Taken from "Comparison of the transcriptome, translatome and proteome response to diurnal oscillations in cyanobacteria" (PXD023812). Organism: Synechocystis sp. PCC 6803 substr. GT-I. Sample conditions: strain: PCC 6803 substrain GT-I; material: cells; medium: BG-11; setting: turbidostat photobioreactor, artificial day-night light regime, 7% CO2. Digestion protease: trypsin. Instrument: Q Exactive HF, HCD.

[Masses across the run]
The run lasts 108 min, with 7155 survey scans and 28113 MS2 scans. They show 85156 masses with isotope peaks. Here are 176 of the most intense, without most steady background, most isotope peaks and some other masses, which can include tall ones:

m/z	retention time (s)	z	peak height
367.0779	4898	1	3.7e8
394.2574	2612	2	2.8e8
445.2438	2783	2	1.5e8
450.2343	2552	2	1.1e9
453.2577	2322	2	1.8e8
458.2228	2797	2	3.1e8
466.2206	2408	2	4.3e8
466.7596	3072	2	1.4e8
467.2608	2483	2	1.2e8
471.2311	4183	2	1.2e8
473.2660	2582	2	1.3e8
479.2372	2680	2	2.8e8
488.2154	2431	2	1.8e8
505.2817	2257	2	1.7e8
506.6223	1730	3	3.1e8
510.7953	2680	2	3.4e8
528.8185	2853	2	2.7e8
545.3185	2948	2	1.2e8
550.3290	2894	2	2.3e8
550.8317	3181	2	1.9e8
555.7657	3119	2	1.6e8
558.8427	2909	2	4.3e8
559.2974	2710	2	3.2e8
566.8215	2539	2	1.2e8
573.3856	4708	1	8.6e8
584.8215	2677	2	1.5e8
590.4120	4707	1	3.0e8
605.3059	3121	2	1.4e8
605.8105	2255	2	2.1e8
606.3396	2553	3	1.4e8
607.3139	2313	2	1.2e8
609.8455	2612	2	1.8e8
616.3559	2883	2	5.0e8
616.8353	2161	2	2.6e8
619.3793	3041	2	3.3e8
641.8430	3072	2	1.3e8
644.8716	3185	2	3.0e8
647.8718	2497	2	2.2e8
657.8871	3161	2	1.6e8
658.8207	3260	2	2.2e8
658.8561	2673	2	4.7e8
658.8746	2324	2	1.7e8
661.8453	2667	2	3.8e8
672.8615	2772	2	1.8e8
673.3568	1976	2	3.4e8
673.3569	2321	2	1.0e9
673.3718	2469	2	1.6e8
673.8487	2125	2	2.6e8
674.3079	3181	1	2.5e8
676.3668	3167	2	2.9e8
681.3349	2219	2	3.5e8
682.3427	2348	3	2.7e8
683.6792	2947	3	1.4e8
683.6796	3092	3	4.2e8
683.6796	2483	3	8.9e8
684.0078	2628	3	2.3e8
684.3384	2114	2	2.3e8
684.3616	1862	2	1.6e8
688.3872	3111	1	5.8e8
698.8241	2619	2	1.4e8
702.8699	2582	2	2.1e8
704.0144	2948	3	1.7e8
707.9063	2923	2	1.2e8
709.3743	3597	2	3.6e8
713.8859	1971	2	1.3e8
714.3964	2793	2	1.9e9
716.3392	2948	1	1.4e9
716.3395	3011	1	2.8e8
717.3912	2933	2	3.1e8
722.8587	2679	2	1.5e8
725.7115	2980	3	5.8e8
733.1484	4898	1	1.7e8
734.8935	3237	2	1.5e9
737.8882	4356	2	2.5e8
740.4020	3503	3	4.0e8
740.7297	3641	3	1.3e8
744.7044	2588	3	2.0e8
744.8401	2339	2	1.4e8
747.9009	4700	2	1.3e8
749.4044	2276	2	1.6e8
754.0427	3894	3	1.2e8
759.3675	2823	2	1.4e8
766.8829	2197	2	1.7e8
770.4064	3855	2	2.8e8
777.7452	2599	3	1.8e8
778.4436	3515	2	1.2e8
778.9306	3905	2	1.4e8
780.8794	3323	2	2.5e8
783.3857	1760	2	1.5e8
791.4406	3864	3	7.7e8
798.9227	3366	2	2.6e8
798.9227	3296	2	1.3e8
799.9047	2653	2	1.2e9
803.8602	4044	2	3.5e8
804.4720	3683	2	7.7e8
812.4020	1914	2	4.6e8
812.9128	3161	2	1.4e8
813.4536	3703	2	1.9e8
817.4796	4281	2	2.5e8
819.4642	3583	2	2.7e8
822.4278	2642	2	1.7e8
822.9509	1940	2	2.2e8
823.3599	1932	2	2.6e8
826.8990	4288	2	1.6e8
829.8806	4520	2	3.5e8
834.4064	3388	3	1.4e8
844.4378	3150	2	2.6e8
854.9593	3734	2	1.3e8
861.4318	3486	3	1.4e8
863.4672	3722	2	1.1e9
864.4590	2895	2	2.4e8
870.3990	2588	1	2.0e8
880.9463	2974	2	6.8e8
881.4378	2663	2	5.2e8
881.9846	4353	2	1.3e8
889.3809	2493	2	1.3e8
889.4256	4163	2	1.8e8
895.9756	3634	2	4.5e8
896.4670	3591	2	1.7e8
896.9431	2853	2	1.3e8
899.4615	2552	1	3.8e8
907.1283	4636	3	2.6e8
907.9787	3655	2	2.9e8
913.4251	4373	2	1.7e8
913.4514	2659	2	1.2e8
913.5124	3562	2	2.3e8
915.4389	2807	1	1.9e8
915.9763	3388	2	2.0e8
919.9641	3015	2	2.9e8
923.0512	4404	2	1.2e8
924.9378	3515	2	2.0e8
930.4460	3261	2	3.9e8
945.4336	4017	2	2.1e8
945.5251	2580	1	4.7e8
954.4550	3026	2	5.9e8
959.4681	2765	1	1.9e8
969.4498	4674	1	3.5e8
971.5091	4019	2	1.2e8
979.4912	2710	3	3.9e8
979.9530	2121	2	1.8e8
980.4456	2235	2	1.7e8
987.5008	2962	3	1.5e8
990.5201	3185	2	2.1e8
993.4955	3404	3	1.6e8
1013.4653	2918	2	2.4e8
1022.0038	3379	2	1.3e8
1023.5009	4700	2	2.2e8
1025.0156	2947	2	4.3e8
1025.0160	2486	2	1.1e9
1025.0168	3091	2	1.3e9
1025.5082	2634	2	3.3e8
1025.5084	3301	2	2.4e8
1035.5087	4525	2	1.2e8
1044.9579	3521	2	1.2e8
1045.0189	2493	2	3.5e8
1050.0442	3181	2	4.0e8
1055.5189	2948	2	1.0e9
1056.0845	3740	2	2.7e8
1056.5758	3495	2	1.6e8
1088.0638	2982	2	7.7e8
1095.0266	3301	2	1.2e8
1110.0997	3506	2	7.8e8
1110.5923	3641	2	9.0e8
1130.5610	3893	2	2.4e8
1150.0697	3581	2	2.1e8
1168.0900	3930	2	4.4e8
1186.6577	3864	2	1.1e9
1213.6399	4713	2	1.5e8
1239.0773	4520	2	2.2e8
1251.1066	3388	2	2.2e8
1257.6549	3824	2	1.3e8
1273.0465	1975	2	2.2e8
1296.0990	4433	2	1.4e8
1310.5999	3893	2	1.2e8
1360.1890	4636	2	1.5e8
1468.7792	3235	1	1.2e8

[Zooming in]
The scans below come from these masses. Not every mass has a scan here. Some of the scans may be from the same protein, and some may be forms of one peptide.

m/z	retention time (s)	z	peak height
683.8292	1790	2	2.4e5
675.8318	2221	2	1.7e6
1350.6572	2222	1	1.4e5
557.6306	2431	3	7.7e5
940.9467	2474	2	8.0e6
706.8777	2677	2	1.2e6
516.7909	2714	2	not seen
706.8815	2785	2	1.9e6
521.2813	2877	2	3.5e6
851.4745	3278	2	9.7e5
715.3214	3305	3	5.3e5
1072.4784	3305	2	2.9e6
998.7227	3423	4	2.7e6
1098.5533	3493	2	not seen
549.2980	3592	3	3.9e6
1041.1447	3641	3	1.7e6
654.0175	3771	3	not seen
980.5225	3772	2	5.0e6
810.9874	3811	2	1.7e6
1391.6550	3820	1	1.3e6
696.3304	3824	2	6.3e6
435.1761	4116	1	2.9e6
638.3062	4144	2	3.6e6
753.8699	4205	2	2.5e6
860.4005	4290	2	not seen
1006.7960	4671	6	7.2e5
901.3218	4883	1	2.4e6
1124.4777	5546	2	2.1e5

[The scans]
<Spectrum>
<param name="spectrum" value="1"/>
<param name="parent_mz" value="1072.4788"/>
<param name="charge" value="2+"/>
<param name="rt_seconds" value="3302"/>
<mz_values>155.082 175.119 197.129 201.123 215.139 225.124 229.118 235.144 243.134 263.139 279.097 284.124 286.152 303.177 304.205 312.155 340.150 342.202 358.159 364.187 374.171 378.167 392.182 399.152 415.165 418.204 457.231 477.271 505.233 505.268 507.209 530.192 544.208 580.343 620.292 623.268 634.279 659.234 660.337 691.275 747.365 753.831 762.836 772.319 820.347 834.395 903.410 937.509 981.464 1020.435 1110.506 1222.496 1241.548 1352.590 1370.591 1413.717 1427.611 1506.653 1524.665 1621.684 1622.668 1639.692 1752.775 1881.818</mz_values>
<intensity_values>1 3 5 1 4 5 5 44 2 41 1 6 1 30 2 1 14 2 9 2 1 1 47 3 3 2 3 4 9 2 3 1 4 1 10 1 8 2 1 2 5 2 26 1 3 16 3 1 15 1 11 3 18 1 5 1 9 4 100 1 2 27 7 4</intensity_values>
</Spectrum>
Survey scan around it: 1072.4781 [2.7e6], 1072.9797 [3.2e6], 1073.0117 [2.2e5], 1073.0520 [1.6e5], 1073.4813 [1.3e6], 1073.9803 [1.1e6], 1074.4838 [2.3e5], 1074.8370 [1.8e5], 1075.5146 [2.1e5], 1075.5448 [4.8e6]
Hits:
  YVEIDPGEMEFSLESDQR, 99%
What each peak is: 175.119 y1, 303.177 y2, 418.204 y3, 505.233 y4, 634.279 y5, 747.365 y6, 834.395 y7, 981.464 y8, 1110.506 y9, 1241.548 y10, 1370.591 y11, 1427.611 y12, 1524.665 y13, 762.836 y13(2+), 820.347 y14(2+), 1752.775 y15, 1881.818 y16, 263.139 b2, 392.182 b3, 505.268 b4, 620.292 b5, 903.410 b8, 286.152 y2-NH3, 1352.590 y11-H2O, 1506.653 y13-H2O, 753.831 y13-H2O(2+), 1622.668 y14-NH3, 374.171 b3-H2O, 235.144 a2, 364.187 a3, 477.271 a4, 155.082 internal PG, 201.123 internal SL, 215.139 internal EI-CO, 225.124 internal EI-H2O, 229.118 internal VE, 243.134 internal EI, 284.124 internal PGE, 340.150 internal EID-H2O, 342.202 internal VEI, 358.159 internal EID, 399.152 internal DPGE, 415.165 internal PGEM, 457.231 internal VEID, 544.208 internal PGEME, 691.275 internal PGEMEF

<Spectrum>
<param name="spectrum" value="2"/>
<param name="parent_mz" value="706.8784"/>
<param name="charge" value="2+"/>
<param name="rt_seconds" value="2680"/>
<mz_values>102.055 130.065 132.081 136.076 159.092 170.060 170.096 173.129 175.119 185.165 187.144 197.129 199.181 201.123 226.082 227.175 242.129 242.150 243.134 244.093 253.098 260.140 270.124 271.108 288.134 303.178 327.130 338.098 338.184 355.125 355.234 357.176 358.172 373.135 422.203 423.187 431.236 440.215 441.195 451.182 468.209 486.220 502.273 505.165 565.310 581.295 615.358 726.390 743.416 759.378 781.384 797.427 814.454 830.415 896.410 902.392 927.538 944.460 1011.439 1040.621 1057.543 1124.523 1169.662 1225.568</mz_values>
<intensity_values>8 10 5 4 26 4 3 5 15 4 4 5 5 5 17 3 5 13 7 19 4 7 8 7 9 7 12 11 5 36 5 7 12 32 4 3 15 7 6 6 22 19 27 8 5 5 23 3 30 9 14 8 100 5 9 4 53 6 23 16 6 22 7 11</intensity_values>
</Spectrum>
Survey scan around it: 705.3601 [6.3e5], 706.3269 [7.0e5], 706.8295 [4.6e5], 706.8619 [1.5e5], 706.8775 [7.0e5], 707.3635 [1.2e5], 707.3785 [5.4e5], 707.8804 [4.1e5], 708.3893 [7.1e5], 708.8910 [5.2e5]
Hits:
  ENELIAQLAQQR, 99%
What each peak is: 175.119 y1, 303.178 y2, 431.236 y3, 502.273 y4, 615.358 y5, 743.416 y6, 814.454 y7, 927.538 y8, 1040.621 y9, 1169.662 y10, 244.093 b2, 373.135 b3, 486.220 b4, 726.390 y6-NH3, 797.427 y7-NH3, 226.082 b2-H2O, 355.125 b3-H2O, 468.209 b4-H2O, 581.295 b5-H2O, 102.055 a1, 199.181 internal LI-CO, 227.175 internal LI, 243.134 internal EL, 357.176 internal NEL
Likely co-fragmented peptide: AAVILNAPWGANSK (2+, m/z 706.39): 242.150 b3, 355.234 b4, 759.378 y7, 830.415 y8, 944.460 y9, 1057.543 y10

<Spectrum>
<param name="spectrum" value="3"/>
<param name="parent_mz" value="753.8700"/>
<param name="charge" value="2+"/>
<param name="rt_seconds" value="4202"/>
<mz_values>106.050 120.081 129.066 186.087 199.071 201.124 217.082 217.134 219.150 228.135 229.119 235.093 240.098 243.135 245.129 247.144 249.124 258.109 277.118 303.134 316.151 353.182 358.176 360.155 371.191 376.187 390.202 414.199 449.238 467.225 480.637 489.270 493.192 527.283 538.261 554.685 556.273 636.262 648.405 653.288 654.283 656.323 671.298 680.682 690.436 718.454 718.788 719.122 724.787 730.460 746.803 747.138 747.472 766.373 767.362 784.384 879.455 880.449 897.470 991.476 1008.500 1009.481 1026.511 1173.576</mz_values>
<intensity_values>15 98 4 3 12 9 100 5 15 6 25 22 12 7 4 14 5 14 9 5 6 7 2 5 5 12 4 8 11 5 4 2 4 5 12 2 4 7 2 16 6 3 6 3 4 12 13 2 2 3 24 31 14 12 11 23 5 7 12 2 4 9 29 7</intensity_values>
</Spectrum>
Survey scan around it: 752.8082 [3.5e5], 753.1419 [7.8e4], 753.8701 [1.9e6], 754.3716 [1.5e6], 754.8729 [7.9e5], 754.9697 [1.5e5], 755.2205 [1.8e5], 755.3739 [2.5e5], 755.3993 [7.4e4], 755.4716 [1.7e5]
Hits:
  EQLNADLLEFVES, 99%
What each peak is: 106.050 y1, 235.093 y2, 258.109 b2, 371.191 b3, 556.273 b5, 671.298 b6, 784.384 b7, 897.470 b8, 1026.511 b9, 1173.576 b10, 217.082 y2-H2O, 316.151 y3-H2O, 240.098 b2-H2O, 353.182 b3-H2O, 467.225 b4-H2O, 538.261 b5-H2O, 653.288 b6-H2O, 766.373 b7-H2O, 767.362 b7-NH3, 879.455 b8-H2O, 880.449 b8-NH3, 1008.500 b9-H2O, 1009.481 b9-NH3, 186.087 internal NA, 201.124 internal DL-CO, 219.150 internal FV-CO, 228.135 internal LN, 229.119 internal DL, 243.135 internal LE, 247.144 internal FV, 249.124 internal EF-CO, 277.118 internal EF, 358.176 internal EFV-H2O, 376.187 internal EFV, 390.202 internal LEF, 414.199 internal LNAD, 489.270 internal LEFV, 120.081 imm(F)

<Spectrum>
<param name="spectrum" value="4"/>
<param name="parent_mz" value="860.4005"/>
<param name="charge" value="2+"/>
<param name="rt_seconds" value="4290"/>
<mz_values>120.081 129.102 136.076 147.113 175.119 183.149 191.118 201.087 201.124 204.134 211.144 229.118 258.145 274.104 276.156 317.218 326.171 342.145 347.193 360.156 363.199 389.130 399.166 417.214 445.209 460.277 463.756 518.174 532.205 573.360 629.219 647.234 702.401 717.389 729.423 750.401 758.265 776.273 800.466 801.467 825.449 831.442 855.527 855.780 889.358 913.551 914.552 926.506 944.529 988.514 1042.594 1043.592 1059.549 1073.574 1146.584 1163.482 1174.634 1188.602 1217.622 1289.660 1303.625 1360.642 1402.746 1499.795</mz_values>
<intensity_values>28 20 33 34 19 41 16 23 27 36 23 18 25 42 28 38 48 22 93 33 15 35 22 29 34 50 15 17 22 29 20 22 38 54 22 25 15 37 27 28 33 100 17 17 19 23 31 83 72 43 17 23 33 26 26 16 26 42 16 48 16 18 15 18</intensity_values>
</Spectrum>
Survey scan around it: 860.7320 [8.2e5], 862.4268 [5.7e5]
Hits:
  [-17.0265]-QFTGDDELEELLAEK, 99%
What each peak is: 147.113 y1, 276.156 y2, 347.193 y3, 460.277 y4, 573.360 y5, 702.401 y6, 831.442 y7, 944.529 y8, 1073.574 y9, 1188.602 y10, 1303.625 y11, 1360.642 y12, 360.156 b3, 532.205 b5, 647.234 b6, 776.273 b7, 889.358 b8, 129.102 y1-H2O, 258.145 y2-H2O, 342.145 b3-H2O, 399.166 b4-H2O, 629.219 b6-H2O, 758.265 b7-H2O, 201.087 internal AE, 274.104 internal TGD, 389.130 internal TGDD, 120.081 imm(F)

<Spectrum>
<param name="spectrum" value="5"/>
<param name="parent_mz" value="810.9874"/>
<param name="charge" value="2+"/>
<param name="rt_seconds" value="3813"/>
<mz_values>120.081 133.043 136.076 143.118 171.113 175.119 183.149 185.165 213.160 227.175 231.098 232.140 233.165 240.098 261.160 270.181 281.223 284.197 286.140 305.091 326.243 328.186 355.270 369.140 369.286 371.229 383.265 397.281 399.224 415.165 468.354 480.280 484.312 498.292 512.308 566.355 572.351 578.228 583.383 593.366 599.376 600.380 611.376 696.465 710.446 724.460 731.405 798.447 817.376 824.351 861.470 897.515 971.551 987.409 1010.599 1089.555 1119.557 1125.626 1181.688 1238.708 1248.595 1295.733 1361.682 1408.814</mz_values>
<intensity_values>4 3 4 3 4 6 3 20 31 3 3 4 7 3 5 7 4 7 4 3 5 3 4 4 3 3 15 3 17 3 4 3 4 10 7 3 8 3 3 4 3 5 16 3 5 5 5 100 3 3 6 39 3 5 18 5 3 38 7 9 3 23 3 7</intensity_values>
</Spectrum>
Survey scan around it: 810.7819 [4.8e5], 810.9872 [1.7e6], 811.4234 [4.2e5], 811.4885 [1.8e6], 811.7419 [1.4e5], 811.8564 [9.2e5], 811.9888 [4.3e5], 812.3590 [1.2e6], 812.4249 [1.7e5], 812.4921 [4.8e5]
Hits:
  VLLGLDIVPEGLQVR, 99%
What each peak is: 175.119 y1, 572.351 y5, 798.447 y7, 897.515 y8, 1010.599 y9, 1125.626 y10, 1238.708 y11, 1295.733 y12, 1408.814 y13, 213.160 b2, 326.243 b3, 383.265 b4, 611.376 b6, 724.460 b7, 593.366 b6-H2O, 185.165 a2, 355.270 a4, 583.383 a6, 696.465 a7, 143.118 internal LG-CO, 171.113 internal LG, 227.175 internal LL, 284.197 internal LLG, 286.140 internal GLD, 328.186 internal DIV, 397.281 internal LLGL, 399.224 internal LGLD

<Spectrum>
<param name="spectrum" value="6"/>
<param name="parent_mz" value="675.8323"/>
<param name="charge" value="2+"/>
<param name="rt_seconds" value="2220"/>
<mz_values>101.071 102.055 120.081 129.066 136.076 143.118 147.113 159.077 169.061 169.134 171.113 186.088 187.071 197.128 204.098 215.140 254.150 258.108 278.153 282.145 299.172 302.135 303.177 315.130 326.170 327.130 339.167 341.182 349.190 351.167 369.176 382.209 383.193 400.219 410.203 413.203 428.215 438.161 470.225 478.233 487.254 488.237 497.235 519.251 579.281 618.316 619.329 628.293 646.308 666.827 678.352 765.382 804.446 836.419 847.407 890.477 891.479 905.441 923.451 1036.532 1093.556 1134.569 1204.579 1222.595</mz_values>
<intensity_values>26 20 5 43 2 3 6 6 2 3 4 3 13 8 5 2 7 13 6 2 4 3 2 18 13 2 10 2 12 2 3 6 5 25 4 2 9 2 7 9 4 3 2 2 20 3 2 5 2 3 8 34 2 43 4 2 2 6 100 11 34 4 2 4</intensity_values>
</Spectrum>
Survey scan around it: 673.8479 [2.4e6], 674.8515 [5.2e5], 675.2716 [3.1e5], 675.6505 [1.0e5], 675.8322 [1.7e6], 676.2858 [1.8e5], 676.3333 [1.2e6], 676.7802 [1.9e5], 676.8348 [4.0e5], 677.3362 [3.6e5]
Hits:
  GAEGLSASVTEAMK, 99%
What each peak is: 147.113 y1, 278.153 y2, 349.190 y3, 478.233 y4, 579.281 y5, 678.352 y6, 765.382 y7, 383.193 y7(2+), 836.419 y8, 923.451 y9, 1036.532 y10, 1093.556 y11, 1222.595 y12, 129.066 b2, 258.108 b3, 315.130 b4, 428.215 b5, 905.441 y9-H2O, 1204.579 y12-H2O, 410.203 b5-H2O, 497.235 b6-H2O, 101.071 a2, 400.219 a5, 666.827 p-H2O(2+), 143.118 internal GL-CO, 159.077 internal SA, 169.061 internal EG-H2O, 171.113 internal GL, 187.071 internal EG, 302.135 internal TEA, 102.055 imm(E)

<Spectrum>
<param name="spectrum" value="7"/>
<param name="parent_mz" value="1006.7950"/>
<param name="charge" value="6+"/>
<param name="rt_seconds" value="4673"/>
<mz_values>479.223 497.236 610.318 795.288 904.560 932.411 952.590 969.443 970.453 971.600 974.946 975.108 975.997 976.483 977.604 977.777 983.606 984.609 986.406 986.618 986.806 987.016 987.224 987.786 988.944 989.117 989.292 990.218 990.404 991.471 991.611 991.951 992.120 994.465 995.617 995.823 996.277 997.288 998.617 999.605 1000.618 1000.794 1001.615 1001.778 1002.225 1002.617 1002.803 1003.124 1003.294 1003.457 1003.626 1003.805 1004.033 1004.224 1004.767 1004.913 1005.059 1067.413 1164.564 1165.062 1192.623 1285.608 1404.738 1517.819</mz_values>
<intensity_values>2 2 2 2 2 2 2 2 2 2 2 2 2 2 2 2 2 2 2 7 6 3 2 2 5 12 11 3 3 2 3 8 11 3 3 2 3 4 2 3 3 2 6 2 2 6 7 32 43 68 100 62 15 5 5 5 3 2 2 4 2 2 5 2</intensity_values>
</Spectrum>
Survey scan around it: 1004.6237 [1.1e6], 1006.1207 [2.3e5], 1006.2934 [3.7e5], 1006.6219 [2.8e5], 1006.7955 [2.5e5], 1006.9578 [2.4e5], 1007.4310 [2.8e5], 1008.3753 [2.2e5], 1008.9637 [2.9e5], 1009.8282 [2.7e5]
Hits: unknown

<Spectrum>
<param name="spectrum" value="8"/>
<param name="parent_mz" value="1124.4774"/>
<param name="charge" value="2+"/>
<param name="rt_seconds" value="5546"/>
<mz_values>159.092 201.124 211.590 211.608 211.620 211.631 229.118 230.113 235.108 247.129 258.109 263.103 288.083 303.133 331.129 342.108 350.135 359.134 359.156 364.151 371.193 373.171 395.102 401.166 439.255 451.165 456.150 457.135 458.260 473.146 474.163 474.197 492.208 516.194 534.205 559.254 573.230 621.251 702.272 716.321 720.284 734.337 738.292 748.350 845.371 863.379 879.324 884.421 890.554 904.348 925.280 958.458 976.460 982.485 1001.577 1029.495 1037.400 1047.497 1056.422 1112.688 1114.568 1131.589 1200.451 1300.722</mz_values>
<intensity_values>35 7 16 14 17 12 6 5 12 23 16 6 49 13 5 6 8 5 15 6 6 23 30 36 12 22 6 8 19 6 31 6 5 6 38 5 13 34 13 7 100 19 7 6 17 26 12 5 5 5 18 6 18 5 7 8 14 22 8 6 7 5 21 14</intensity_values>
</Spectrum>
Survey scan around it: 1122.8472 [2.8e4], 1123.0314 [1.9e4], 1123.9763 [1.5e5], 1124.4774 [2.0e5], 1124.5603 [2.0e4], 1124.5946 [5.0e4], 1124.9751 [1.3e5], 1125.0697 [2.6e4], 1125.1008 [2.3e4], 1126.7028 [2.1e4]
Hits:
  DFTQELELAYEGMWN[+0.9840]GDLD selected as M+1, 90%
What each peak is: 247.129 y2, 534.205 y5, 720.284 y6, 1200.451 y10, 263.103 b2, 364.151 b3, 492.208 b4, 621.251 b5, 734.337 b6, 863.379 b7, 976.460 b8, 1047.497 b9, 229.118 y2-H2O, 401.166 y4-H2O, 516.194 y5-H2O, 702.272 y6-H2O, 474.197 b4-H2O, 716.321 b6-H2O, 845.371 b7-H2O, 958.458 b8-H2O, 1029.495 b9-H2O, 235.108 a2, 230.113 internal TQ, 258.109 internal QE, 288.083 internal N[+0.9840]GD, 350.135 internal YEG, 359.134 internal WN[+0.9840]G, 359.156 internal TQE, 371.193 internal QEL, 474.163 internal WN[+0.9840]GD, 159.092 imm(W)

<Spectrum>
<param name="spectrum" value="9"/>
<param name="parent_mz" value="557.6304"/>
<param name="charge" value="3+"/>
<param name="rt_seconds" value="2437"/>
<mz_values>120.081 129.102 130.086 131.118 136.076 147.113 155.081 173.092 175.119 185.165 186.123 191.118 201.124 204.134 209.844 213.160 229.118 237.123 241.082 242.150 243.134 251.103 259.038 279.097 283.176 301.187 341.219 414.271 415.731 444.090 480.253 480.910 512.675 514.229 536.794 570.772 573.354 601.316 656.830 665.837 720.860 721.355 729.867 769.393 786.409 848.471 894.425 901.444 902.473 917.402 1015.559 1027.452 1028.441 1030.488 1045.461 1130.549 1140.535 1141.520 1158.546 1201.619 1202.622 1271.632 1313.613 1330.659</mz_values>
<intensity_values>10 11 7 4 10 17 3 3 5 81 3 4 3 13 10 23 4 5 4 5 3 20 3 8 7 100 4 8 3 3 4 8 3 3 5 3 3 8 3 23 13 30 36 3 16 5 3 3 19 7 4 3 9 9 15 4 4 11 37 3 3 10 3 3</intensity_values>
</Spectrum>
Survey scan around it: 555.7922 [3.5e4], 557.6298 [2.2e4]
Hits:
  VLQEELERMEIPGK, 99%
What each peak is: 147.113 y1, 204.134 y2, 301.187 y3, 414.271 y4, 415.731 y7(2+), 480.253 y8(2+), 536.794 y9(2+), 1201.619 y10, 601.316 y10(2+), 1330.659 y11, 665.837 y11(2+), 729.867 y12(2+), 786.409 y13(2+), 213.160 b2, 341.219 b3, 129.102 y1-H2O, 130.086 y1-NH3, 186.123 y2-H2O, 283.176 y3-H2O, 656.830 y11-H2O(2+), 720.860 y12-H2O(2+), 721.355 y12-NH3(2+), 185.165 a2, 155.081 internal PG, 242.150 internal LQ, 243.134 internal EL, 1202.622 y10+i

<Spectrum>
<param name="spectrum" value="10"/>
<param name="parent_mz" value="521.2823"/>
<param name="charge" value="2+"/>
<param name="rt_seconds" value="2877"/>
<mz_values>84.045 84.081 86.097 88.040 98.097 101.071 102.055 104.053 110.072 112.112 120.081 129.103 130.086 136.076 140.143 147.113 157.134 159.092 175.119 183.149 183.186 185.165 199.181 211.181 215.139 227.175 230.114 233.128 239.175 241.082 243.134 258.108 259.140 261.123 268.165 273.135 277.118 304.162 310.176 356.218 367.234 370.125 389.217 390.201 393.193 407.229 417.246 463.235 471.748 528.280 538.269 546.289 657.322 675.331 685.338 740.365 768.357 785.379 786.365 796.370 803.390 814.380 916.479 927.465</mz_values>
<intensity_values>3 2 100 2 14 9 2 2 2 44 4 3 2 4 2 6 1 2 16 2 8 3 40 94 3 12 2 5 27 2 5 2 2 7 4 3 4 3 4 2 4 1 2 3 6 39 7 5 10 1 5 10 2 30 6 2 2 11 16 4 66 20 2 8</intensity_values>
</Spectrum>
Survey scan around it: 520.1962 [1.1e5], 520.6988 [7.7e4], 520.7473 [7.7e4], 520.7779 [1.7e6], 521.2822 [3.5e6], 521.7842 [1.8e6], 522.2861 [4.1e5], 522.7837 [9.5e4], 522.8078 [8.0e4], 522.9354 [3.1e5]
Hits:
  [+26.0157]-VLQEELER, 80%
  none of these, 20%
What each peak is: 175.119 y1, 304.162 y2, 417.246 y3, 546.289 y4, 675.331 y5, 803.390 y6, 916.479 y7, 239.175 b2, 367.234 b3, 528.280 y4-H2O, 657.322 y5-H2O, 785.379 y6-H2O, 786.365 y6-NH3, 393.193 y6-H2O(2+), 98.097 a1, 211.181 a2, 215.139 internal EL-CO, 230.114 internal QE-CO, 243.134 internal EL, 258.108 internal QE, 84.045 imm(E-H2O), 86.097 imm(L/I), 101.071 imm(Q), 102.055 imm(E)

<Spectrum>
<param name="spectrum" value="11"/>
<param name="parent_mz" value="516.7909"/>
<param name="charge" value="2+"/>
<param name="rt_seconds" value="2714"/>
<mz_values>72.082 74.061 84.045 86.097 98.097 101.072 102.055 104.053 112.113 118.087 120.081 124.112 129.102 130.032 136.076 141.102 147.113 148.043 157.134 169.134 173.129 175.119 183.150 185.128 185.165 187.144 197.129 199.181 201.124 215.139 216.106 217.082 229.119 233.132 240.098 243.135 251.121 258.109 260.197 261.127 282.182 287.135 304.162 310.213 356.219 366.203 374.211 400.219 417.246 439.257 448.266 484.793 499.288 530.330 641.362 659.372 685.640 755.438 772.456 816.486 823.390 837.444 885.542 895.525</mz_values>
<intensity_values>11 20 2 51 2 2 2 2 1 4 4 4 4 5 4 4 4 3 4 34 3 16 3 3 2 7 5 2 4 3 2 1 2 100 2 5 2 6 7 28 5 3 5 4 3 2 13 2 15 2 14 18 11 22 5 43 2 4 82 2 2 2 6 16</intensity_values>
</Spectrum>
Hits:
  M[+15.9949]ILELIER, 99%
What each peak is: 175.119 y1, 304.162 y2, 417.246 y3, 530.330 y4, 659.372 y5, 772.456 y6, 885.542 y7, 261.127 b2, 374.211 b3, 287.135 y2-NH3, 400.219 y3-NH3, 641.362 y5-H2O, 197.129 b2-CH4SO, 310.213 b3-CH4SO, 439.257 b4-CH4SO, 233.132 a2, 484.793 p-CH4SO(2+), 215.139 internal LE-CO, 243.135 internal LE, 356.219 internal ILE, 84.045 imm(E-H2O), 86.097 imm(L/I), 102.055 imm(E), 104.053 imm(M)

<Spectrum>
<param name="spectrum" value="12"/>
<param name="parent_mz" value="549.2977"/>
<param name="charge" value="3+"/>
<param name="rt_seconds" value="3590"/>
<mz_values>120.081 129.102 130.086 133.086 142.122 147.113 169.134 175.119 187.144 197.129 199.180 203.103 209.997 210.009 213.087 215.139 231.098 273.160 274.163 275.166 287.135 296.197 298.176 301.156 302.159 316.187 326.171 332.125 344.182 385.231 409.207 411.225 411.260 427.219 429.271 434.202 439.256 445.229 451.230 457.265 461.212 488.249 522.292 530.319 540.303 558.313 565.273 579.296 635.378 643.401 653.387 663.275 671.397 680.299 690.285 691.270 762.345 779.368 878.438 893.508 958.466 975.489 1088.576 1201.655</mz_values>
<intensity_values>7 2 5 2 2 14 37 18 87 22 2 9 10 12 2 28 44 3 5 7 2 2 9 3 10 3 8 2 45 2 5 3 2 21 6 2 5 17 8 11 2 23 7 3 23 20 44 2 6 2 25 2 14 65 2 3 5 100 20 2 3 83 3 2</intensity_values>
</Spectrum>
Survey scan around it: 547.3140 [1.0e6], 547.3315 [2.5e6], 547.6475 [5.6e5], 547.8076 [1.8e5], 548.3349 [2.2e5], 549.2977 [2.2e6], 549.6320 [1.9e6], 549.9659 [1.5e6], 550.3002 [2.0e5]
Hits:
  TITELLPVVDNFER, 99%
What each peak is: 175.119 y1, 451.230 y3, 565.273 y4, 680.299 y5, 779.368 y6, 878.438 y7, 975.489 y8, 488.249 y8(2+), 1088.576 y9, 1201.655 y10, 215.139 b2, 316.187 b3, 445.229 b4, 558.313 b5, 671.397 b6, 287.135 y2-NH3, 434.202 y3-NH3, 663.275 y5-NH3, 762.345 y6-NH3, 958.466 y8-NH3, 197.129 b2-H2O, 298.176 b3-H2O, 427.219 b4-H2O, 540.303 b5-H2O, 653.387 b6-H2O, 187.144 a2, 530.319 a5, 643.401 a6, 203.103 internal TE-CO, 213.087 internal TE-H2O, 231.098 internal TE, 296.197 internal PVV, 326.171 internal ITE-H2O, 344.182 internal ITE, 411.225 internal PVVD, 457.265 internal ITEL, 120.081 imm(F)

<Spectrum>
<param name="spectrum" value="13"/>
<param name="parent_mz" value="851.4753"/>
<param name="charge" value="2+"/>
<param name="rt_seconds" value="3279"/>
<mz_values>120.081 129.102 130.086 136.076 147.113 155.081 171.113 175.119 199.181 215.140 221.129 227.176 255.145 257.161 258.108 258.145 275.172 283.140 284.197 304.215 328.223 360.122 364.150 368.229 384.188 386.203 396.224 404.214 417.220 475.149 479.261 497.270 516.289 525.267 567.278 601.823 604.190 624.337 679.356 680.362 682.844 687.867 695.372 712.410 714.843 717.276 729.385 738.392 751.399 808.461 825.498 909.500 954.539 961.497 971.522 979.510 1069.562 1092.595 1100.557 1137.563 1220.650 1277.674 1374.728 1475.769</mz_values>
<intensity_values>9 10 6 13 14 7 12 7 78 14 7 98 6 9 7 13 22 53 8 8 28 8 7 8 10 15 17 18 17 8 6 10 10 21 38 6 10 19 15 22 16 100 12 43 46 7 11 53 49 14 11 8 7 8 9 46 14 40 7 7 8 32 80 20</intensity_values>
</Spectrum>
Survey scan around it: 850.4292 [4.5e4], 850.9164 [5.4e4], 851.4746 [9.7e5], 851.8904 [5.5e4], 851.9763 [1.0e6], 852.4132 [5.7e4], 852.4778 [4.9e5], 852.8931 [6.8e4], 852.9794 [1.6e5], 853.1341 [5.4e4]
Hits:
  LITPGQLEVALYEQK, 99%
What each peak is: 147.113 y1, 275.172 y2, 404.214 y3, 567.278 y4, 680.362 y5, 751.399 y6, 979.510 y8, 1092.595 y9, 1220.650 y10, 1277.674 y11, 1374.728 y12, 687.867 y12(2+), 1475.769 y13, 738.392 y13(2+), 227.176 b2, 328.223 b3, 129.102 y1-H2O, 130.086 y1-NH3, 257.161 y2-H2O, 258.145 y2-NH3, 386.203 y3-H2O, 417.220 y7-NH3(2+), 961.497 y8-H2O, 601.823 y10-H2O(2+), 679.356 y12-NH3(2+), 729.385 y13-H2O(2+), 199.181 a2, 155.081 internal PG, 171.113 internal VA, 215.140 internal IT, 258.108 internal EQ, 283.140 internal PGQ, 284.197 internal VAL, 384.188 internal TPGQ, 396.224 internal PGQL, 525.267 internal PGQLE, 624.337 internal PGQLEV, 136.076 imm(Y)

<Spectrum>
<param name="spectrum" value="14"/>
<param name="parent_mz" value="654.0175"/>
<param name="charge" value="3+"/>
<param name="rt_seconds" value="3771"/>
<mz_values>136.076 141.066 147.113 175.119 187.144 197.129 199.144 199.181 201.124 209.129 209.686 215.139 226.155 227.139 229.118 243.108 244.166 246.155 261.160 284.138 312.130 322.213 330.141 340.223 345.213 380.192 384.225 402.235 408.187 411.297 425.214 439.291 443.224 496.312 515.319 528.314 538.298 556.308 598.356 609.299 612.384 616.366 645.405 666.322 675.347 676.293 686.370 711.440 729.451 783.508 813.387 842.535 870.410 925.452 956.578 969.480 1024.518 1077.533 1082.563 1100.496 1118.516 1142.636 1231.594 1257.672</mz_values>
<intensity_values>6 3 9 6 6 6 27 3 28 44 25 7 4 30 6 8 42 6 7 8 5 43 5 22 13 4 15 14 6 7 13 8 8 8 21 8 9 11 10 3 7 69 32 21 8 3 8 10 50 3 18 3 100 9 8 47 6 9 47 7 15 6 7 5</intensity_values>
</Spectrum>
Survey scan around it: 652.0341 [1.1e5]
Hits:
  GGAGSLIFDGENLLTIGTPK, 99%
What each peak is: 147.113 y1, 244.166 y2, 345.213 y3, 402.235 y4, 515.319 y5, 616.366 y6, 729.451 y7, 842.535 y8, 956.578 y9, 1142.636 y11, 1257.672 y12, 243.108 b4, 330.141 b5, 443.224 b6, 556.308 b7, 1118.516 b12, 1231.594 b13, 226.155 y2-H2O, 227.139 y2-NH3, 384.225 y4-H2O, 598.356 y6-H2O, 711.440 y7-H2O, 312.130 b5-H2O, 425.214 b6-H2O, 538.298 b7-H2O, 1100.496 b12-H2O, 528.314 a7

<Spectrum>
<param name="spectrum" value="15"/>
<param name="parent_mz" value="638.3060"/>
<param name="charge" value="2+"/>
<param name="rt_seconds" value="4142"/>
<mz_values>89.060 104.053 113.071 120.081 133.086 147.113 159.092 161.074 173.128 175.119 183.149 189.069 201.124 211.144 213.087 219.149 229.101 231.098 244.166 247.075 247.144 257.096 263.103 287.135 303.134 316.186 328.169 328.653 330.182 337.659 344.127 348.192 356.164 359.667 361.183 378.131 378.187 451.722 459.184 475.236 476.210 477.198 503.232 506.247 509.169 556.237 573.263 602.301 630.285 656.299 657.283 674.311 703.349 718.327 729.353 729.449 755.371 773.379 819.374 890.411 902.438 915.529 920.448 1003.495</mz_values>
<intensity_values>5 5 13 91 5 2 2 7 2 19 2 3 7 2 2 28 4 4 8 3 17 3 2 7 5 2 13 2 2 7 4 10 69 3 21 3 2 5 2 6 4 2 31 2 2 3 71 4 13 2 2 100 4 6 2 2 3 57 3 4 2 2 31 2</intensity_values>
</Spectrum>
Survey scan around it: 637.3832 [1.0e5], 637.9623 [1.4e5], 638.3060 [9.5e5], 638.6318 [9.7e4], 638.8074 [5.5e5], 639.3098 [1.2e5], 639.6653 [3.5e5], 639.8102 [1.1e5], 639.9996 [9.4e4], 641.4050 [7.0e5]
Hits:
  C[+39.9949]LVFVTPDADR, 75%
  none of these, 25%
What each peak is: 175.119 y1, 361.183 y3, 476.210 y4, 573.263 y5, 287.135 y5(2+), 674.311 y6, 337.659 y6(2+), 773.379 y7, 920.448 y8, 257.096 b2, 356.164 b3, 503.232 b4, 602.301 b5, 703.349 b6, 459.184 y4-NH3, 556.237 y5-NH3, 656.299 y6-H2O, 657.283 y6-NH3, 328.653 y6-H2O(2+), 755.371 y7-H2O, 378.187 y7-H2O(2+), 902.438 y8-H2O, 451.722 y8-H2O(2+), 229.101 a2, 328.169 a3, 475.236 a4, 173.128 internal VT-CO, 201.124 internal VT, 213.087 internal PD, 219.149 internal VF-CO, 247.144 internal VF, 330.182 internal FVT-H2O, 348.192 internal FVT, 120.081 imm(F)

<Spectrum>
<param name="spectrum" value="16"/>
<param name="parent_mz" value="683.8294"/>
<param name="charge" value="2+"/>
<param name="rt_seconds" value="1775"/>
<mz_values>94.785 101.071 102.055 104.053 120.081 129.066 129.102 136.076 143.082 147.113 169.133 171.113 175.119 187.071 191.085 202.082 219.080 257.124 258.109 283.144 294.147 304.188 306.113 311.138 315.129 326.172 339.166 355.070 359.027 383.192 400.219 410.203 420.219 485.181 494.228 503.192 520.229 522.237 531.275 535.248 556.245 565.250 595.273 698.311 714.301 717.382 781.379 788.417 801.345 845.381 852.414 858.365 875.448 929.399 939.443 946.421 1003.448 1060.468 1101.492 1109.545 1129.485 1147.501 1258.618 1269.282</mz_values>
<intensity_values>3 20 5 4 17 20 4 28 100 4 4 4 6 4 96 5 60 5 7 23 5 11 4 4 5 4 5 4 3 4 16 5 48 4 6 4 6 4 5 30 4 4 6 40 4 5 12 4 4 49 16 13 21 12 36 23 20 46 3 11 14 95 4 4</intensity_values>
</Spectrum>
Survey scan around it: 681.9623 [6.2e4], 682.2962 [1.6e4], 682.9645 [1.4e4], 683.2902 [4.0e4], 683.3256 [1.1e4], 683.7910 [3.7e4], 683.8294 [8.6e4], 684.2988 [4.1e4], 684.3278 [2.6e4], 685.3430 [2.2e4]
Relative to scan 6, this peptide measures about 15.99 Da heavier. Recurring here: that scan's b2, b3, b4 and y1. Shifted by that mass: that scan's y2 to 294.147, y4 to 494.228, y5 to 595.273, y7 to 781.379, y8 to 852.414.
Hits:
  GAEGLSASVTEAM[+15.9949]K, 99%
What each peak is: 147.113 y1, 294.147 y2, 494.228 y4, 595.273 y5, 781.379 y7, 852.414 y8, 939.443 y9, 1109.545 y11, 129.066 b2, 258.109 b3, 315.129 b4, 129.102 y1-H2O, 531.275 y5-CH4SO, 717.382 y7-CH4SO, 788.417 y8-CH4SO, 875.448 y9-CH4SO, 410.203 b5-H2O, 101.071 a2, 102.055 imm(E), 104.053 imm(M)
Likely co-fragmented peptide: SMSGGTFYDSGTR (2+, m/z 683.29): 175.119 y1, 219.080 b2, 306.113 b3, 420.219 y4, 535.248 y5, 698.311 y6, 845.381 y7, 946.421 y8, 1003.448 y9, 1060.468 y10, 1147.501 y11

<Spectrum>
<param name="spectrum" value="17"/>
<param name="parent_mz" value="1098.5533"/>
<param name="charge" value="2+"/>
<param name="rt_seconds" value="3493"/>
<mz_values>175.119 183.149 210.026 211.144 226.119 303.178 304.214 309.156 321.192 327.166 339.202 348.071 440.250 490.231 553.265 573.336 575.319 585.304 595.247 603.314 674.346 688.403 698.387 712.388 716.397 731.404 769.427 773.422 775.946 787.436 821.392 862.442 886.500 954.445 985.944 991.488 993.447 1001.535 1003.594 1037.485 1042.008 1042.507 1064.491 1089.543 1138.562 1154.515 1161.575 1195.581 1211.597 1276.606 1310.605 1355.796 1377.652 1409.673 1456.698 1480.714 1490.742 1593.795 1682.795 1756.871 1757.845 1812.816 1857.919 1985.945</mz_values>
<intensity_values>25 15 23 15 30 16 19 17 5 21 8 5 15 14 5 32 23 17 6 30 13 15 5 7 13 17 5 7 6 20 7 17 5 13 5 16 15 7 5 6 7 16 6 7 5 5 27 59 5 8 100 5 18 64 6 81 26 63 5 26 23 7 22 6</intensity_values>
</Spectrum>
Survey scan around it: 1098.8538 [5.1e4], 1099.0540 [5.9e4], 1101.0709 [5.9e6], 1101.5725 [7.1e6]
Hits:
  LPQTYLAVDGFEMGTPTLSR, 99%
What each peak is: 175.119 y1, 573.336 y5, 731.404 y7, 862.442 y8, 991.488 y9, 1138.562 y10, 1195.581 y11, 1310.605 y12, 1409.673 y13, 1480.714 y14, 1593.795 y15, 1756.871 y16, 1857.919 y17, 1985.945 y18, 1042.008 y19(2+), 211.144 b2, 339.202 b3, 440.250 b4, 603.314 b5, 716.397 b6, 787.436 b7, 886.500 b8, 1001.535 b9, 321.192 b3-H2O, 585.304 b5-H2O, 698.387 b6-H2O, 769.427 b7-H2O, 183.149 a2, 575.319 a5, 688.403 a6, 1089.543 p-H2O(2+), 226.119 internal PQ, 309.156 internal PQT-H2O, 327.166 internal PQT, 490.231 internal PQTY, 1042.507 y19(2+)+i

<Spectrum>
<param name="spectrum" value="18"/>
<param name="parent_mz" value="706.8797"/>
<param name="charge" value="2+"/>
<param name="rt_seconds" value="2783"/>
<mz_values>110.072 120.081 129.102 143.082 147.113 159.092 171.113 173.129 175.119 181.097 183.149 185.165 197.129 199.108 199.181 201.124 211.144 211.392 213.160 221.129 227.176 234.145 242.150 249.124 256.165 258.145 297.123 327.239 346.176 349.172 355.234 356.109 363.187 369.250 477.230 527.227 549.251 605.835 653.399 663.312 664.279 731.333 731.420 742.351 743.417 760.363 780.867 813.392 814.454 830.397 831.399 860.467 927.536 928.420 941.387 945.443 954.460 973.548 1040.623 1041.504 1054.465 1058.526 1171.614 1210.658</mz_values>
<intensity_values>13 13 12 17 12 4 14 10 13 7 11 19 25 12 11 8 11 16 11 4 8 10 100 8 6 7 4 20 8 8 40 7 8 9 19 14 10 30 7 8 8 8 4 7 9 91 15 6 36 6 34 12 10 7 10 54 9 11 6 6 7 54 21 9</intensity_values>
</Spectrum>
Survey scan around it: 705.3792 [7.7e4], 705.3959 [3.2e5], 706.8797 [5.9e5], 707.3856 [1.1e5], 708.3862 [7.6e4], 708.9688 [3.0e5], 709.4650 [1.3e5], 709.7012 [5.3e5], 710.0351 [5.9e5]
The same precursor as scan 2, but 2 min later. Shared peaks include scan 2's y1, y6, y7, y8 and y9.
Hits:
  ENELIAQLAQQR, 90%
What each peak is: 175.119 y1, 743.417 y6, 814.454 y7, 927.536 y8, 1040.623 y9, 356.109 b3-NH3

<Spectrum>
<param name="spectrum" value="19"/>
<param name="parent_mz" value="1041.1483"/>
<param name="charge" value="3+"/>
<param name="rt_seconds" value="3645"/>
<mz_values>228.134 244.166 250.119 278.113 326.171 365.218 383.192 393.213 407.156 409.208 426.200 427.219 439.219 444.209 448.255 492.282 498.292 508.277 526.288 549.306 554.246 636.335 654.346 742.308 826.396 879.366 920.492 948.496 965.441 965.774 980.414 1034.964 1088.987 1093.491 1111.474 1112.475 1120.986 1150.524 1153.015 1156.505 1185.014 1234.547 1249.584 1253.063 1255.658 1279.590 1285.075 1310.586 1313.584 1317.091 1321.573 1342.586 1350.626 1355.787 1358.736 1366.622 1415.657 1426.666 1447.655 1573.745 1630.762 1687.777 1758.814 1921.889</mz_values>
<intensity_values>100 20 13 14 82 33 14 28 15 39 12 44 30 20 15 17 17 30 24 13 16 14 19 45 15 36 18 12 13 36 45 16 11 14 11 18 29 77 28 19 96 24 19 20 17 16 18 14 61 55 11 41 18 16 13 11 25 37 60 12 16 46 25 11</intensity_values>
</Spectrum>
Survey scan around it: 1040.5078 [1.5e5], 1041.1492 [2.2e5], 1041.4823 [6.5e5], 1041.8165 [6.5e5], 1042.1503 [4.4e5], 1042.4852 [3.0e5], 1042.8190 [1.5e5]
Hits:
  VQPIDTVGAGDM[+15.9949]YAGGFLYGLTHGMDYEK, 99%
What each peak is: 439.219 y3, 554.246 y4, 742.308 y6, 879.366 y7, 980.414 y8, 1093.491 y9, 1150.524 y10, 1313.584 y11, 1426.666 y12, 1573.745 y13, 1630.762 y14, 1687.777 y15, 1758.814 y16, 1921.889 y17, 1034.964 y18(2+), 1120.986 y20(2+), 1156.505 y21(2+), 1185.014 y22(2+), 1234.547 y23(2+), 1285.075 y24(2+), 1342.586 y25(2+), 1447.655 y27(2+), 965.441 y27(3+), 228.134 b2, 654.346 b6, 1088.987 y20-CH4SO(2+), 1112.475 y20-NH3(2+), 1153.015 y22-CH4SO(2+), 1310.586 y25-CH4SO(2+), 1415.657 y27-CH4SO(2+), 636.335 b6-H2O, 920.492 b10-H2O, 326.171 internal PID, 427.219 internal PIDT, 526.288 internal PIDTV, 965.774 y27(3+)+i

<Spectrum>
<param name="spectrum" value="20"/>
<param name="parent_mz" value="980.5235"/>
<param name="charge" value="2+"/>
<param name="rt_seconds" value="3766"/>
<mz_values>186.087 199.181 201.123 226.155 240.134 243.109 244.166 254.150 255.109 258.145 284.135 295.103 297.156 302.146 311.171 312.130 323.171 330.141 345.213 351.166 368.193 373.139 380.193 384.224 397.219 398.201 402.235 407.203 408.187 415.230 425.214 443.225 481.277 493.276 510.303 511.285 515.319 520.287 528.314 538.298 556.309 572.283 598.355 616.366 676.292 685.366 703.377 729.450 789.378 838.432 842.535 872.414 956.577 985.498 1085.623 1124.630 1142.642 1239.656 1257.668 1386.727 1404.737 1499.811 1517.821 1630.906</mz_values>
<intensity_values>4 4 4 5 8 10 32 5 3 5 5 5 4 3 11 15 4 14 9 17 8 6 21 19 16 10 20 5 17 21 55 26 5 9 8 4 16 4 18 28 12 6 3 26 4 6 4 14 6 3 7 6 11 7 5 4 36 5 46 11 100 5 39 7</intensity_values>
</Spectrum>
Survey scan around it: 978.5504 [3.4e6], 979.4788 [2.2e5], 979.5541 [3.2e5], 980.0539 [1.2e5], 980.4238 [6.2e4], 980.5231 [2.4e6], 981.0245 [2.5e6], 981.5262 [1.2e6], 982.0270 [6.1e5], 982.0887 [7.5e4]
Same neutral mass as scan 14, in a different charge state and at about the same time. Recurring here: scan 14's y4, y5, y6, y7, y8, y9, y11 and y12.
Hits:
  GGAGSLIFDGENLLTIGTPK, 99%
What each peak is: 244.166 y2, 345.213 y3, 402.235 y4, 515.319 y5, 616.366 y6, 729.450 y7, 842.535 y8, 956.577 y9, 1085.623 y10, 1142.642 y11, 1257.668 y12, 1404.737 y13, 1517.821 y14, 1630.906 y15, 186.087 b3, 243.109 b4, 330.141 b5, 443.225 b6, 556.309 b7, 703.377 b8, 226.155 y2-H2O, 384.224 y4-H2O, 598.355 y6-H2O, 1124.630 y11-H2O, 1239.656 y12-H2O, 1386.727 y13-H2O, 1499.811 y14-H2O, 312.130 b5-H2O, 425.214 b6-H2O, 538.298 b7-H2O, 685.366 b8-H2O, 302.146 a5, 415.230 a6, 528.314 a7, 201.123 internal SL, 240.134 internal GSL-H2O, 258.145 internal GSL

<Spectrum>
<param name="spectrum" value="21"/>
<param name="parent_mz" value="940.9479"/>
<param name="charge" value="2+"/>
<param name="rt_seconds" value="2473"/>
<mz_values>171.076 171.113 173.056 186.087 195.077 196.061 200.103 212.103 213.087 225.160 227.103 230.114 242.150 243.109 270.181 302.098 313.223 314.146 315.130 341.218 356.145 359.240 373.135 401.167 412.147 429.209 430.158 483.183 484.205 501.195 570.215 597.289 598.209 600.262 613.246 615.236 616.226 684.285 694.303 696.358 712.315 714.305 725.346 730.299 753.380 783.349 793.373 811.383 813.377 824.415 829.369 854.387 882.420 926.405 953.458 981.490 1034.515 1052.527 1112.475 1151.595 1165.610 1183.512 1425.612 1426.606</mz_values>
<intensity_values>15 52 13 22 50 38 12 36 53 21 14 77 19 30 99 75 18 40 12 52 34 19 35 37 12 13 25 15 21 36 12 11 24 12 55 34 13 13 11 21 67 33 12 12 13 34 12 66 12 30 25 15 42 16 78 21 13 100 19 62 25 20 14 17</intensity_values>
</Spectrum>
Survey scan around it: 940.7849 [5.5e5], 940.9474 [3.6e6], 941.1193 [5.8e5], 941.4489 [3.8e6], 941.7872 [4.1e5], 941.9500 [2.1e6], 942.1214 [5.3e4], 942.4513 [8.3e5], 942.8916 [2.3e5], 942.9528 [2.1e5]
Hits:
  VAVAPEEGAEVVN[+0.9840]GEAGANP, 90%
What each peak is: 230.114 y2, 429.209 y5, 730.299 y8, 829.369 y9, 171.113 b2, 270.181 b3, 341.218 b4, 696.358 b7, 753.380 b8, 824.415 b9, 953.458 b10, 1052.527 b11, 1151.595 b12, 212.103 y2-H2O, 213.087 y2-NH3, 1425.612 y15-H2O, 1426.606 y15-NH3, 1034.515 b11-H2O, 313.223 a4, 200.103 internal AGA, 242.150 internal AVA, 243.109 internal GAN, 302.098 internal N[+0.9840]GE, 314.146 internal AGAN, 315.130 internal GEAG, 356.145 internal PEE, 373.135 internal N[+0.9840]GEA, 401.167 internal VN[+0.9840]GE, 484.205 internal PEEGA, 613.246 internal PEEGAE

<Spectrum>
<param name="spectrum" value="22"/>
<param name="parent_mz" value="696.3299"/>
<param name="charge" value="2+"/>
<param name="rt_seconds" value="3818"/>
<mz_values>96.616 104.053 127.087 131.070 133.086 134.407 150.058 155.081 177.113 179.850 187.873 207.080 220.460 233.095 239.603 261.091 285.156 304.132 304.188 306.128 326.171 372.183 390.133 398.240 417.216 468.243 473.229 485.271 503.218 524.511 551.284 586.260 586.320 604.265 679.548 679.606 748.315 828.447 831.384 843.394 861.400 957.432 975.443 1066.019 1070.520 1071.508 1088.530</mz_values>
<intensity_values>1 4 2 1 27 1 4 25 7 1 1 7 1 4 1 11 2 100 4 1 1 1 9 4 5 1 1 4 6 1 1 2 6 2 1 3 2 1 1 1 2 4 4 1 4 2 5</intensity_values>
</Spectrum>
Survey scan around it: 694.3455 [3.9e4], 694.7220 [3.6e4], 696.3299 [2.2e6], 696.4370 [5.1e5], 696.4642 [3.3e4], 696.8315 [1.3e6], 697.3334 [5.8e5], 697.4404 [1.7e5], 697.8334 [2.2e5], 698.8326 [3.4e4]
Hits:
  MEELTSGLNLPGM, 99%
What each peak is: 150.058 y1, 207.080 y2, 304.132 y3, 417.216 y4, 261.091 b2, 390.133 b3, 503.218 b4, 604.265 b5, 748.315 b7, 861.400 b8, 975.443 b9, 1088.530 b10, 843.394 b8-H2O, 957.432 b9-H2O, 1070.520 b10-H2O, 1071.508 b10-NH3, 233.095 a2, 127.087 internal PG-CO, 155.081 internal PG, 285.156 internal GLN, 398.240 internal GLNL, 104.053 imm(M)

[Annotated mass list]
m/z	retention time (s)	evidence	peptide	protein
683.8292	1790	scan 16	GAEGLSASVTEAM[+15.9949]K	slr1847
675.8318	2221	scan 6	GAEGLSASVTEAMK	slr1847
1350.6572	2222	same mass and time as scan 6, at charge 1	GAEGLSASVTEAMK	slr1847
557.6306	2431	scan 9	VLQEELERMEIPGK	slr1847
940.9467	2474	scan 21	VAVAPEEGAEVVN[+0.9840]GEAGANP	grpE
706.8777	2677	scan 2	ENELIAQLAQQR	slr0537
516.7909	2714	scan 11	M[+15.9949]ILELIER	minE
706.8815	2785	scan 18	ENELIAQLAQQR	slr0537
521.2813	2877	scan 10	[+26.0157]-VLQEELER (uncertain)	slr1847, if the peptide is right
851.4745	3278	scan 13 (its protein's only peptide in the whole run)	LITPGQLEVALYEQK	Sll0547 protein (Q55396) (rests on one peptide)
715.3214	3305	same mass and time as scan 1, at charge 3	YVEIDPGEMEFSLESDQR	minE
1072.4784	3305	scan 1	YVEIDPGEMEFSLESDQR	minE
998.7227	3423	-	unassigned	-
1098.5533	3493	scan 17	LPQTYLAVDGFEMGTPTLSR	Slr1816 protein (P73701)
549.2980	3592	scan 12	TITELLPVVDNFER	grpE
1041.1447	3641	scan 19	VQPIDTVGAGDM[+15.9949]YAGGFLYGLTHGMDYEK	slr0537
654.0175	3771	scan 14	GGAGSLIFDGENLLTIGTPK	slr0537
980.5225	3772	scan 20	GGAGSLIFDGENLLTIGTPK	slr0537
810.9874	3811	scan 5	VLLGLDIVPEGLQVR	kaiB3
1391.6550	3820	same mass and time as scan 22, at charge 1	MEELTSGLNLPGM	slr1847
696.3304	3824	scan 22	MEELTSGLNLPGM	slr1847
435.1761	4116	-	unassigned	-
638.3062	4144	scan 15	C[+39.9949]LVFVTPDADR (uncertain)	slr0537, if the peptide is right
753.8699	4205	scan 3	EQLNADLLEFVES	Non-heme chloroperoxidase (Q6ZEQ0)
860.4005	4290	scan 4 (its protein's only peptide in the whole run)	[-17.0265]-QFTGDDELEELLAEK	Slr0468 protein (Q55165) (rests on one peptide)
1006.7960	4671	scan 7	unassigned	-
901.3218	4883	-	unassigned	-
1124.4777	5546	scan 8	DFTQELELAYEGMWN[+0.9840]GDLD selected as M+1	Slr1816 protein (P73701)

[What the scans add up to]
- Scans 1 and 11: 2 peptides of Putative cell division topological specificity factor (minE, Q55899). These scans cover residues 1-8 and 55-72 of its 97 residues.
- Scans 2, 14, 18, 19 and 20: 3 peptides of Uncharacterized sugar kinase slr0537 (slr0537, Q55480). These scans cover residues 44-55 and 250-298 of its 333 residues. Scan 15 may belong here too.
- Scans 6, 9, 16 and 22: 3 peptides of Nucleoid-associated protein slr1847 (slr1847, P73057). These scans cover residues 33-46, 75-88 and 102-114 of its 114 residues. Scan 10 may belong here too.
- Scans 8 and 17: 2 peptides of Slr1816 protein (slr1816, P73701). These scans cover residues 498-517 and 699-717 of its 717 residues.
- Scans 12 and 21: 2 peptides of Protein GrpE (grpE, Q59978). These scans cover residues 129-142 and 230-249 of its 249 residues.